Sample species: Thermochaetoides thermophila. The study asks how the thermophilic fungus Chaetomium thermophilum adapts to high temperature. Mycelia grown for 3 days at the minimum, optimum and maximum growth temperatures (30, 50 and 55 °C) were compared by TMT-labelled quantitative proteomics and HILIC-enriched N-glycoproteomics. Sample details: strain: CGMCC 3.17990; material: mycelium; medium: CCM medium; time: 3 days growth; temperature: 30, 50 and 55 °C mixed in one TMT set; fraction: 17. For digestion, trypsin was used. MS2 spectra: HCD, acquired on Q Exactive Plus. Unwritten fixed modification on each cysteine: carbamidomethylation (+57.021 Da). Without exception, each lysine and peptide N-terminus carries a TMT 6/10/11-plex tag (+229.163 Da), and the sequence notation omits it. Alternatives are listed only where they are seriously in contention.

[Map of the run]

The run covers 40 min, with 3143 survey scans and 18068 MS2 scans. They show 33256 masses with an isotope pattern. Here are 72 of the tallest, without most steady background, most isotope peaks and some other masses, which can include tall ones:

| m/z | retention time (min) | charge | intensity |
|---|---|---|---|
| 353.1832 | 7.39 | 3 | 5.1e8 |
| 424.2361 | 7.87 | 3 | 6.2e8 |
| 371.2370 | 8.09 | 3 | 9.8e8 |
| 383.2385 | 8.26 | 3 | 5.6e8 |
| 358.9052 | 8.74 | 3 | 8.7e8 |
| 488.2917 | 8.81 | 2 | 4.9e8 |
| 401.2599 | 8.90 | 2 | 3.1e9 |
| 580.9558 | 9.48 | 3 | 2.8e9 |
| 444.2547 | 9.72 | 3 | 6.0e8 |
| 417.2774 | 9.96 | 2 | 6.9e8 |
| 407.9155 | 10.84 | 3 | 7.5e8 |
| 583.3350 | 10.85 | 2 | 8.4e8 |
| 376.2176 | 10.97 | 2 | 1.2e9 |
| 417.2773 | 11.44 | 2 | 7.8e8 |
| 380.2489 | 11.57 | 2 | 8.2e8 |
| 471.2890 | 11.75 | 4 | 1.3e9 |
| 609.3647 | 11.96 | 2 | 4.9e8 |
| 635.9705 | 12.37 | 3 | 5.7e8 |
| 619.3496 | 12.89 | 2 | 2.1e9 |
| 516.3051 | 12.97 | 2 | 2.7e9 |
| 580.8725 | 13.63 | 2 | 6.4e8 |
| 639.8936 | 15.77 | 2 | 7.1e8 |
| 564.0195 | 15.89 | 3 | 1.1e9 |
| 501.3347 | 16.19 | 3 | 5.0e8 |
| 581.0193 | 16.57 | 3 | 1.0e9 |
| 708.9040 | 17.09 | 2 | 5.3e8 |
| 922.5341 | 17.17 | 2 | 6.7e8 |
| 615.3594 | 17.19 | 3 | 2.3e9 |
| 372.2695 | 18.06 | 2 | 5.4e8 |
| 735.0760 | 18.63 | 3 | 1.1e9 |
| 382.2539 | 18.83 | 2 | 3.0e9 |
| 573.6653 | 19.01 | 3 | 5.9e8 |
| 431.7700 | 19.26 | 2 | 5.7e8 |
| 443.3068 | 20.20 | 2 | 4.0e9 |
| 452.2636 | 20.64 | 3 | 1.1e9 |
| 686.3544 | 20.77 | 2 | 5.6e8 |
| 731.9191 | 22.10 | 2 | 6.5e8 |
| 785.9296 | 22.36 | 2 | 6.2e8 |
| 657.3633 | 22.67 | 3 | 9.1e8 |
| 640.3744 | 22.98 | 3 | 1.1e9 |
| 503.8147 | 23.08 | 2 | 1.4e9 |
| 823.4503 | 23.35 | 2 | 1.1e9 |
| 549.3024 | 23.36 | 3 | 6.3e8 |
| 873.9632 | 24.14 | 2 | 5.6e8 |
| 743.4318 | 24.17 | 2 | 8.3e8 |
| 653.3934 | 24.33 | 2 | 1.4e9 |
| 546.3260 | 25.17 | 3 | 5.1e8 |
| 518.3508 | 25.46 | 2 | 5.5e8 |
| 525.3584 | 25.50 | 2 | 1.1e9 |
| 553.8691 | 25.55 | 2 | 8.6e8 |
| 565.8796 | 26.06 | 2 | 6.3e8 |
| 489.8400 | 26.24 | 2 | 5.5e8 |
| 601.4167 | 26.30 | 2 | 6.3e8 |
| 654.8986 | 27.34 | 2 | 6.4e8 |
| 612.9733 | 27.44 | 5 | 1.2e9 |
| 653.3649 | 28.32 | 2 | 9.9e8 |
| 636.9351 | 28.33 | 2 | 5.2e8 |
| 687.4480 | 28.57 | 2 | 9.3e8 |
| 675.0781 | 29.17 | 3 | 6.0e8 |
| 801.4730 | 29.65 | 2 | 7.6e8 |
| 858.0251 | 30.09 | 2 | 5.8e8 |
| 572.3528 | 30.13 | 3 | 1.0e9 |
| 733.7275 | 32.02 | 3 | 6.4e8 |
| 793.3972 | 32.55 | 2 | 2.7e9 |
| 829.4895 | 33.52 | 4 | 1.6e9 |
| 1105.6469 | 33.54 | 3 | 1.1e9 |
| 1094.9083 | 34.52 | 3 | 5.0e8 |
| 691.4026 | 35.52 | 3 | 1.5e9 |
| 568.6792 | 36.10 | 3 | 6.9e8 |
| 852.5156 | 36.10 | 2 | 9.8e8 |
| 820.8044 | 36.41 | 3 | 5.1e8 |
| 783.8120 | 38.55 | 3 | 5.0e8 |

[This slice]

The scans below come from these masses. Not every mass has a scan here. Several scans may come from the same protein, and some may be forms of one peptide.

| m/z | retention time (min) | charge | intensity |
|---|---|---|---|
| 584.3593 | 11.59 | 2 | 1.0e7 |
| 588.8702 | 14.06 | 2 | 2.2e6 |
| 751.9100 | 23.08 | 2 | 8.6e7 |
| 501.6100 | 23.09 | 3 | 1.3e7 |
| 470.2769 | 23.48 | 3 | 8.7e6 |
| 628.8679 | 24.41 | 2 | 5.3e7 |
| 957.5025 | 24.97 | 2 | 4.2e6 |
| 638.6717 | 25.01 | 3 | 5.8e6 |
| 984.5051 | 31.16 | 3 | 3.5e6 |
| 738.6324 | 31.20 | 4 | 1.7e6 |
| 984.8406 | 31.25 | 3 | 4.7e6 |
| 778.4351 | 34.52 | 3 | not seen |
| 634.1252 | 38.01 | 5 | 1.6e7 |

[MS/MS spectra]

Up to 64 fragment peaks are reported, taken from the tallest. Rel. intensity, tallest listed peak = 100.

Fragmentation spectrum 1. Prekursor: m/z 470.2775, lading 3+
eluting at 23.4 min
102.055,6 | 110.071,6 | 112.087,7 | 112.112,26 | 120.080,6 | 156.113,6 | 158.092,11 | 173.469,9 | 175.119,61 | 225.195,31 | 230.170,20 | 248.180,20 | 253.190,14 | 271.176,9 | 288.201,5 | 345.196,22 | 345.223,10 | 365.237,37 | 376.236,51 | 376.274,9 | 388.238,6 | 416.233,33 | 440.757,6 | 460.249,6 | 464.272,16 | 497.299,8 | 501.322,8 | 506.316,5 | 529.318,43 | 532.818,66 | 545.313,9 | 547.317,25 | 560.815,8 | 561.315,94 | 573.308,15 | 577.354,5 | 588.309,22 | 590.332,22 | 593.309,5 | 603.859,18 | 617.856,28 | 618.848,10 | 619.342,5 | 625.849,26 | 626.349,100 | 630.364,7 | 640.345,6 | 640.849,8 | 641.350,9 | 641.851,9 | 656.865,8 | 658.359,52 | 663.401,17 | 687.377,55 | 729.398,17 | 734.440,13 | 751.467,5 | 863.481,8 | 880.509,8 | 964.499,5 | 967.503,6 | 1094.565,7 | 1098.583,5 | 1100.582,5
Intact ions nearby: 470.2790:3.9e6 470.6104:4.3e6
Ranked matches: {"DAITQFQK": "90%"}
What each peak is: 532.82 [y(7)²⁺], 529.32 [b(3)], 416.23 [b(2)], 345.20 [b(1)], 230.17 [whole tag], 464.27 [precursor-H2O³⁺], 376.27 [y(1)], 863.48 [y(5)-NH3], 497.30 [y(6)²⁺], 501.32 [a(3)], 880.51 [y(5)], 630.36 [b(4)], 388.24 [a(2)], 120.08 [imm F], 440.76 [y(5)²⁺]

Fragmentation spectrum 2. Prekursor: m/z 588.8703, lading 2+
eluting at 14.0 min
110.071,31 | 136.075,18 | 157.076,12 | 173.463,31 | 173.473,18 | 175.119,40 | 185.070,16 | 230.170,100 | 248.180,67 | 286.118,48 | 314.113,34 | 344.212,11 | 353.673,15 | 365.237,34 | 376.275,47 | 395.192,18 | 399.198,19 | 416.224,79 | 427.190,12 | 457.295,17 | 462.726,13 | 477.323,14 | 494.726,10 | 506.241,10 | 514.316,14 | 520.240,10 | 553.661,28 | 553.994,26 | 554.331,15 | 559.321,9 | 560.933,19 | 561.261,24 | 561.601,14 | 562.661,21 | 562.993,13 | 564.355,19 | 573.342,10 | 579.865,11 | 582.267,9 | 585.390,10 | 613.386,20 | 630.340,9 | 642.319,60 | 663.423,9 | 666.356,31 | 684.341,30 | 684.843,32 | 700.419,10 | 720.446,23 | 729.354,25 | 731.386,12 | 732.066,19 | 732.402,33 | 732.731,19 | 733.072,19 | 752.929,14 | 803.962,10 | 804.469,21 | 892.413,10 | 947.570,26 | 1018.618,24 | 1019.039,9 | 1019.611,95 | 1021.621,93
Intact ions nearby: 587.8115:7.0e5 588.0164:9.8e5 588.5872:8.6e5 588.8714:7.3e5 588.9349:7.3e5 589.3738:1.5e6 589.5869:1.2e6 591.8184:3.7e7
Ranked matches: {"GGLGVSTK": "90%"}
What each peak is: 230.17 [whole tag], 376.28 [y(1)], 720.45 [y(5)], 613.39 [b(5)], 564.36 [y(3)], 457.30 [b(3)], 477.32 [y(2)], 514.32 [b(4)], 344.21 [b(2)], 579.87 [precursor-H2O²⁺], 585.39 [a(5)], 700.42 [b(6)], 663.42 [y(4)]

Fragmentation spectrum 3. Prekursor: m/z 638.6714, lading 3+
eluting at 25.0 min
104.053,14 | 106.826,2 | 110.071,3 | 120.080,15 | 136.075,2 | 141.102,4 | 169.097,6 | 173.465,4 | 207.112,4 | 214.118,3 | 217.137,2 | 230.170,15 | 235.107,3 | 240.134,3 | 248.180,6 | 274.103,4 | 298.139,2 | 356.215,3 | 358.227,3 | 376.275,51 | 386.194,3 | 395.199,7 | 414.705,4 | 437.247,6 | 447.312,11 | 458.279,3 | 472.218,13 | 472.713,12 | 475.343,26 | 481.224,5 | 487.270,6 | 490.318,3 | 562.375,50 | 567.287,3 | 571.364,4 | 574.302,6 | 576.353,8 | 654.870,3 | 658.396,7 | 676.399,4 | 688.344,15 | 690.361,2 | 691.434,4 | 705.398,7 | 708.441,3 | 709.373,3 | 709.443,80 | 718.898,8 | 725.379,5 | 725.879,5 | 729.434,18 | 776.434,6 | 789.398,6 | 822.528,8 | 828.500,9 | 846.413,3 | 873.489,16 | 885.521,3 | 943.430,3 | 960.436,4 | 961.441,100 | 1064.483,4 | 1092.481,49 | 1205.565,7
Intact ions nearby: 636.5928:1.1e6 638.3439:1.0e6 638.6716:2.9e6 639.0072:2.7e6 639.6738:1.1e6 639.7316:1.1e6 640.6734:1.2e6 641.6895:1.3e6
Ranked matches: {"QESNTGDMIFSVK": "99%"}
What each peak is: 961.44 [b(7)], 709.44 [y(4)], 376.28 [y(1)], 562.38 [y(3)], 1092.48 [b(8)], 475.34 [y(2)], 688.34 [b(4)], 230.17 [whole tag], 120.08 [imm F], 104.05 [imm M], 822.53 [y(5)], 1205.57 [b(9)], 574.30 [b(3)], 789.40 [b(5)], 487.27 [b(2)], 691.43 [y(4)-H2O], 274.10 [int(TGD)], 1064.48 [a(8)], 207.11 [int(FS-CO)], 846.41 [b(6)], 358.23 [b(1)], 943.43 [b(7)-H2O], 235.11 [int(FS)]

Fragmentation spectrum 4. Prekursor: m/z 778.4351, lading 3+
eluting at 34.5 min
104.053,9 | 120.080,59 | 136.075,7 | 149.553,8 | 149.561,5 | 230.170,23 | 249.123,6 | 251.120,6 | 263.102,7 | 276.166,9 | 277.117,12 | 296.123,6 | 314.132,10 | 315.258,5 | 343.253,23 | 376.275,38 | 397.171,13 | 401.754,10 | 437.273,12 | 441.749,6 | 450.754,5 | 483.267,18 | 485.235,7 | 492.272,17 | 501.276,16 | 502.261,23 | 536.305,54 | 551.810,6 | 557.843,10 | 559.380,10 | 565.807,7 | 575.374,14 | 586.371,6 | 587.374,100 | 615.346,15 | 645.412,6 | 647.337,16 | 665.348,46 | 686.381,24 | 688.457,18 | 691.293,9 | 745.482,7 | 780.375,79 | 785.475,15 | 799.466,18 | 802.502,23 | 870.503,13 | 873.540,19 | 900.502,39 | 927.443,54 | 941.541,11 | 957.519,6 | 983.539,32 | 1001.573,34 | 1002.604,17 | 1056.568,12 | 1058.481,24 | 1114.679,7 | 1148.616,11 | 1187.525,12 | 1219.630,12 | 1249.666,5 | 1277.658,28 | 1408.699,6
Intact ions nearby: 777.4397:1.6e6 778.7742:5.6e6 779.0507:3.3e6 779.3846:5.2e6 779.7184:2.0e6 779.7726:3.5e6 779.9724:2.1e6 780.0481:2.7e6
Ranked matches: {"VFVIGGAQIYDAALALPETR": "99%"}
What each peak is: 120.08 [imm F], 686.38 [y(6)], 802.50 [b(6)], 502.26 [y(4)], 230.17 [whole tag], 873.54 [b(7)], 688.46 [b(4)], 799.47 [y(7)], 615.35 [y(5)], 575.37 [b(3)], 870.50 [y(8)], 1219.63 [y(11)], 1056.57 [y(10)], 941.54 [y(9)], 276.17 [y(2)], 745.48 [b(5)], 136.08 [imm Y], 1114.68 [b(9)], 485.24 [y(4)-NH3]
Further peaks fit a co-eluting peptide: LPFPTDTFEMFDECK (3+), giving 376.28 [y(1)], 536.31 [y(2)], 587.37 [b(3)], 665.35 [y(3)], 780.38 [y(4)], 785.48 [b(5)], 900.50 [b(6)], 927.44 [y(5)], 1058.48 [y(6)], 1148.62 [b(8)], 1187.53 [y(7)], 1277.66 [b(9)], 1408.70 [b(10)]

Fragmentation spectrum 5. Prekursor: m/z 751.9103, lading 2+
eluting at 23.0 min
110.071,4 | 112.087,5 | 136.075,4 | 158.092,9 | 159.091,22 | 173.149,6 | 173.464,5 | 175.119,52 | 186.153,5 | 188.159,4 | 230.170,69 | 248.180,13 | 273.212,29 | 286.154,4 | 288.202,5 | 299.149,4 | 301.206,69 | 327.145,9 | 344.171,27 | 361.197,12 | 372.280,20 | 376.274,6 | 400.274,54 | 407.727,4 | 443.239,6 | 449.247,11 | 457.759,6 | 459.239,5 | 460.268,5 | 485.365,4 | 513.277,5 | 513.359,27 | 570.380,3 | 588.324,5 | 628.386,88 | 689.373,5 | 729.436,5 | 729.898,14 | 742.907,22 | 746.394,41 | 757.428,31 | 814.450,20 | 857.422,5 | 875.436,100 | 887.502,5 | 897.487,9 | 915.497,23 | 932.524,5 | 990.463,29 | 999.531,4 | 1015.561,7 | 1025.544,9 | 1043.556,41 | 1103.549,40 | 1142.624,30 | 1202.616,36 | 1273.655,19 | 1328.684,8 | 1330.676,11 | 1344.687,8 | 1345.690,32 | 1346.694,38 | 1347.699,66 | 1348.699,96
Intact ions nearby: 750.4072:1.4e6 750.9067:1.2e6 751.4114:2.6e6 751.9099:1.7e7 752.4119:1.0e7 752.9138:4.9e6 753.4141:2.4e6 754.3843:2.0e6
Ranked matches: {"AVLDEGTQVWR": "99%"}
What each peak is: 875.44 [y(7)], 628.39 [b(4)], 301.21 [b(1)], 230.17 [whole tag], 400.27 [b(2)], 175.12 [y(1)], 746.39 [y(6)], 1043.56 [b(8)], 1103.55 [y(9)], 1202.62 [y(10)], 757.43 [b(5)], 1142.62 [b(9)], 990.46 [y(8)], 273.21 [a(1)], 344.17 [y(2)-NH3], 513.36 [b(3)], 915.50 [b(7)], 742.91 [precursor-H2O²⁺], 159.09 [imm W], 372.28 [a(2)], 814.45 [b(6)], 361.20 [y(2)], 897.49 [b(7)-H2O], 1025.54 [b(8)-H2O], 158.09 [y(1)-NH3], 1015.56 [a(8)], 443.24 [y(3)-NH3], 729.44 [a(5)], 112.09 [imm R-NH3], 689.37 [y(5)], 887.50 [a(7)], 588.32 [y(4)], 857.42 [y(7)-H2O], 460.27 [y(3)], 286.15 [int(VW)], 485.37 [a(3)]

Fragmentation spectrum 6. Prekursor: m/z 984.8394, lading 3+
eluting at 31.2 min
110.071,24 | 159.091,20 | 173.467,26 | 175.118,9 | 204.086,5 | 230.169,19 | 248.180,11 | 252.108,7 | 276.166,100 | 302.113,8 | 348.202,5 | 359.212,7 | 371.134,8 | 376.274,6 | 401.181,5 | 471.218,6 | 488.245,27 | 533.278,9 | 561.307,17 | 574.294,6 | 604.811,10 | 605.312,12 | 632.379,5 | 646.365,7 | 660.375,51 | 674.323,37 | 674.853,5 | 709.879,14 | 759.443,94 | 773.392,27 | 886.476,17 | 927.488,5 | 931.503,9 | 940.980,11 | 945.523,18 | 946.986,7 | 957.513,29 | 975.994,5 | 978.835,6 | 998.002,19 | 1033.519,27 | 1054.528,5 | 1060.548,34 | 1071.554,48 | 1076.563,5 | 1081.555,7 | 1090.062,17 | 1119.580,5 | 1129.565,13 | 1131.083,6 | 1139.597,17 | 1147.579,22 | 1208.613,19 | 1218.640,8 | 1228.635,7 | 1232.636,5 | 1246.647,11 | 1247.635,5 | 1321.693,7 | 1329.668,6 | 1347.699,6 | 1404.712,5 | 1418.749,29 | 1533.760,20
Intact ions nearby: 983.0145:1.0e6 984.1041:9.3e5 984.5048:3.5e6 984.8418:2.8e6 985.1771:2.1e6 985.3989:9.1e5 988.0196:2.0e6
Ranked matches: {"ETTVVWDSVTGEPLHNAIVWPDTR selected as M+1": "99%"}
What each peak is: 276.17 [y(2)], 759.44 [b(5)], 660.38 [b(4)], 1071.55 [y(9)], 674.32 [y(5)], 1060.55 [b(7)], 957.51 [y(8)], 1418.75 [y(12)], 773.39 [y(6)], 488.25 [y(4)], 1033.52 [b(17)²⁺], 110.07 [imm H], 1147.58 [b(8)], 1533.76 [b(12)], 159.09 [imm W], 998.00 [b(16)²⁺], 230.17 [whole tag], 1208.61 [y(10)], 945.52 [b(6)], 1139.60 [b(19)²⁺], 1090.06 [b(18)²⁺], 886.48 [y(7)], 561.31 [b(3)], 709.88 [y(12)²⁺], 1129.57 [b(8)-H2O], 605.31 [y(10)²⁺ 13C], 940.98 [b(15)²⁺], 1246.65 [b(9)], 604.81 [y(10)²⁺], 533.28 [int(PLHNA)], 175.12 [y(1)], 302.11 [int(WD)], 252.11 [int(HN)], 359.21 [b(1)], 646.37 [int(PLHNAI)], 1321.69 [y(11)], 1081.56 [b(18)-NH3²⁺], 1228.64 [b(9)-H2O], 978.84 [precursor-NH3³⁺], 1347.70 [b(10)], 471.22 [y(4)-NH3], 1131.08 [b(19)-NH3²⁺], 1232.64 [b(20)²⁺], 632.38 [a(4)], 348.20 [int(PLH)], 1054.53 [y(9)-NH3], 1119.58 [a(8)], 401.18 [int(VWD)], 1404.71 [b(11)]

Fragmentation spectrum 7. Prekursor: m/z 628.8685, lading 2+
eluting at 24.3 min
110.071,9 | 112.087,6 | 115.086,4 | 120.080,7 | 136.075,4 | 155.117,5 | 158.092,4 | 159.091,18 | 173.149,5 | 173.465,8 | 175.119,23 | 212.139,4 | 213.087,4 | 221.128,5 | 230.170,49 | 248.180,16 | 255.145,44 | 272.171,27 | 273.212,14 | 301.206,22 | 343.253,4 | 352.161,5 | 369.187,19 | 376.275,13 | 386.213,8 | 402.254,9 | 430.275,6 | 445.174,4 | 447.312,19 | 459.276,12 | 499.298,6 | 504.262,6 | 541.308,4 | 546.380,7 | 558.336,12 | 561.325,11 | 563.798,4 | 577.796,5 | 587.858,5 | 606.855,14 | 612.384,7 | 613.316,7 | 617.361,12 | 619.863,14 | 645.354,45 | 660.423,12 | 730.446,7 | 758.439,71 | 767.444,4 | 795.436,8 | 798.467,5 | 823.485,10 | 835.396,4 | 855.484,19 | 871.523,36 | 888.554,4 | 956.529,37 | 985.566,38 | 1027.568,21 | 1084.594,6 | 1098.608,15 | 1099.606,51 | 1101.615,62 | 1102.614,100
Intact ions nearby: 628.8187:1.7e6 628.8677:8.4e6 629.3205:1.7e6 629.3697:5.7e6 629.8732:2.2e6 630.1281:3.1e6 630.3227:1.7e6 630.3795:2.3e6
Ranked matches: {"ATGWLINPR": "99%"}
What each peak is: 758.44 [b(5)], 230.17 [whole tag], 645.35 [b(4)], 255.15 [y(2)-NH3], 985.57 [b(7)], 956.53 [y(8)], 871.52 [b(6)], 272.17 [y(2)], 175.12 [y(1)], 301.21 [b(1)], 369.19 [y(3)-NH3], 855.48 [y(7)], 159.09 [imm W], 619.86 [precursor-H2O²⁺], 273.21 [a(1)], 459.28 [b(3)], 617.36 [a(4)], 402.25 [b(2)], 386.21 [y(3)], 730.45 [a(5)], 612.38 [y(5)], 499.30 [y(4)], 112.09 [imm R-NH3], 798.47 [y(6)], 158.09 [y(1)-NH3]

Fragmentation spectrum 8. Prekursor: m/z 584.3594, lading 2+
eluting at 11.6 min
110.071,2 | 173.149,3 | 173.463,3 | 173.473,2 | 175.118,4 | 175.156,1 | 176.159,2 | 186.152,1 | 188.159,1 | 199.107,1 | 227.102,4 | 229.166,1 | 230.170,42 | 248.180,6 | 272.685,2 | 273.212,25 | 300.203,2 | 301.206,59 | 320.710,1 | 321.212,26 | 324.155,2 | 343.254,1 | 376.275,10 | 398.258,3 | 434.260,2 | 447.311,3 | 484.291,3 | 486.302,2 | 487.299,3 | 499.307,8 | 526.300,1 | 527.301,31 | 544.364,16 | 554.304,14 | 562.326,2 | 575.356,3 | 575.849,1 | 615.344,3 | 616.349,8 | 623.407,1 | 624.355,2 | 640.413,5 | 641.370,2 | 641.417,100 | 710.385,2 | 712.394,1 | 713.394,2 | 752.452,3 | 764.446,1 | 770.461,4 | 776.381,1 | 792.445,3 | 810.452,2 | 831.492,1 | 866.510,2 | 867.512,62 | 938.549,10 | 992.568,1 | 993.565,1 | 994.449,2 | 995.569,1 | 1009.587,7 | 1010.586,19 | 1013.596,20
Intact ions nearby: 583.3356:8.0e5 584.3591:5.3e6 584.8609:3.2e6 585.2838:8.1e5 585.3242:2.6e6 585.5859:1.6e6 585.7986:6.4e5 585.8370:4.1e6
Ranked matches: {"APEPPAK": "99%"}
What each peak is: 641.42 [y(4)], 867.51 [y(6)], 301.21 [b(1)], 230.17 [whole tag], 527.30 [b(3)], 321.21 [y(4)²⁺], 273.21 [a(1)], 544.36 [y(3)], 376.28 [y(1)], 499.31 [a(3)], 770.46 [y(5)], 227.10 [int(PE)], 575.36 [precursor-H2O²⁺], 792.45 [b(6)], 752.45 [y(5)-H2O], 398.26 [b(2)], 447.31 [y(2)], 624.36 [b(4)], 324.16 [int(PEP)], 434.26 [y(6)²⁺], 199.11 [int(PE-CO)], 623.41 [y(4)-H2O], 575.85 [precursor-NH3²⁺], 764.45 [a(6)]

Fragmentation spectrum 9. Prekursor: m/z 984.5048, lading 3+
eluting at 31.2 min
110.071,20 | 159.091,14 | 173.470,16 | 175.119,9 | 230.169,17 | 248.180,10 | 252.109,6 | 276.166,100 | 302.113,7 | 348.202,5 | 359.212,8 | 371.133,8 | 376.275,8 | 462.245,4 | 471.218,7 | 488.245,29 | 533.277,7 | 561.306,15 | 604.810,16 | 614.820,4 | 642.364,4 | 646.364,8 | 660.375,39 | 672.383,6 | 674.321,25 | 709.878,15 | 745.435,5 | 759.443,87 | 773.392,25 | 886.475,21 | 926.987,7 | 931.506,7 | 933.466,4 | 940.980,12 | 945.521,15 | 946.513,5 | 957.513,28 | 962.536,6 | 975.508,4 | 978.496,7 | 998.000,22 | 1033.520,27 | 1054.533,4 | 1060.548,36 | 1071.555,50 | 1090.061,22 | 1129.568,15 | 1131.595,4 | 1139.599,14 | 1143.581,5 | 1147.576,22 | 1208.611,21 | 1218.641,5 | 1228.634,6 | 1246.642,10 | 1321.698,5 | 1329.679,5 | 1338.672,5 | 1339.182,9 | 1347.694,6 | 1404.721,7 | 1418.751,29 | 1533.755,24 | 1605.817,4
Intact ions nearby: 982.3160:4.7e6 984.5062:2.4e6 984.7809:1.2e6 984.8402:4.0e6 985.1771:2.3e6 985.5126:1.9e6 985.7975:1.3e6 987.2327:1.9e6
Ranked matches: {"ETTVVWDSVTGEPLHNAIVWPDTR": "99%"}
What each peak is: 276.17 [y(2)], 759.44 [b(5)], 1071.56 [y(9)], 660.38 [b(4)], 1060.55 [b(7)], 1418.75 [y(12)], 488.25 [y(4)], 957.51 [y(8)], 1033.52 [b(17)²⁺], 773.39 [y(6)], 674.32 [y(5)], 1533.76 [b(12)], 1147.58 [b(8)], 998.00 [b(16)²⁺], 1090.06 [b(18)²⁺], 1208.61 [y(10)], 886.48 [y(7)], 110.07 [imm H], 230.17 [whole tag], 604.81 [y(10)²⁺], 945.52 [b(6)], 709.88 [y(12)²⁺], 1129.57 [b(8)-H2O], 561.31 [b(3)], 1139.60 [b(19)²⁺], 159.09 [imm W], 940.98 [b(15)²⁺], 1246.64 [b(9)], 175.12 [y(1)], 1339.18 [b(22)²⁺ 13C], 646.36 [int(PLHNAI)], 359.21 [b(1)], 1404.72 [b(11)], 302.11 [int(WD)], 978.50 [precursor-H2O³⁺], 471.22 [y(4)-NH3], 1228.63 [b(9)-H2O], 1347.69 [b(10)], 252.11 [int(HN)], 1321.70 [y(11)], 348.20 [int(PLH)], 1338.67 [b(22)²⁺], 1329.68 [b(10)-H2O], 1054.53 [y(9)-NH3], 462.25 [int(PLHN)], 642.36 [b(4)-H2O]

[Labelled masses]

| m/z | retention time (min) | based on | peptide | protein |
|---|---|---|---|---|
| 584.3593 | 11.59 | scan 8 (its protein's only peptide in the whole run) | APEPPAK | CTHT_0025050 (rests on one peptide) |
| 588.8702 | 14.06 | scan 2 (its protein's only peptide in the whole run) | GGLGVSTK | ABC1 atypical kinase-like domain-containing protein (G0S130) (rests on one peptide) |
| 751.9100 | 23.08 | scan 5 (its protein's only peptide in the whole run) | AVLDEGTQVWR | amidase (G0SD75) (rests on one peptide) |
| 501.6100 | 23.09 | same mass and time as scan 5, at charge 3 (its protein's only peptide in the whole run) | AVLDEGTQVWR | amidase (G0SD75) (rests on one peptide) |
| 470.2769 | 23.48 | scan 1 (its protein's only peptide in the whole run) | DAITQFQK | Helicase-like protein (G0S541) (rests on one peptide) |
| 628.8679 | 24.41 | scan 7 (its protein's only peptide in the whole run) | ATGWLINPR | methionine--tRNA ligase (G0S6M0) (rests on one peptide) |
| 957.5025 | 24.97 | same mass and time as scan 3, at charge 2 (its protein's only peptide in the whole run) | QESNTGDMIFSVK | Fumarylacetoacetase-like C-terminal domain-containing protein (G0SCI3) (rests on one peptide) |
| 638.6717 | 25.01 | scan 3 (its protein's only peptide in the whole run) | QESNTGDMIFSVK | Fumarylacetoacetase-like C-terminal domain-containing protein (G0SCI3) (rests on one peptide) |
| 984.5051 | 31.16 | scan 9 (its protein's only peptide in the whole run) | ETTVVWDSVTGEPLHNAIVWPDTR | glycerol kinase (G0SAG9) (rests on one peptide) |
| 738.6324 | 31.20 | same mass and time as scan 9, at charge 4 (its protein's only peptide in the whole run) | ETTVVWDSVTGEPLHNAIVWPDTR | glycerol kinase (G0SAG9) (rests on one peptide) |
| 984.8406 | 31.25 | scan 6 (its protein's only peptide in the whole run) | ETTVVWDSVTGEPLHNAIVWPDTR selected as M+1 | glycerol kinase (G0SAG9) (rests on one peptide) |
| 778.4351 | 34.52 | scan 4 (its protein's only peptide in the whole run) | VFVIGGAQIYDAALALPETR | Dihydrofolate reductase (G0S5Q8) (rests on one peptide) |
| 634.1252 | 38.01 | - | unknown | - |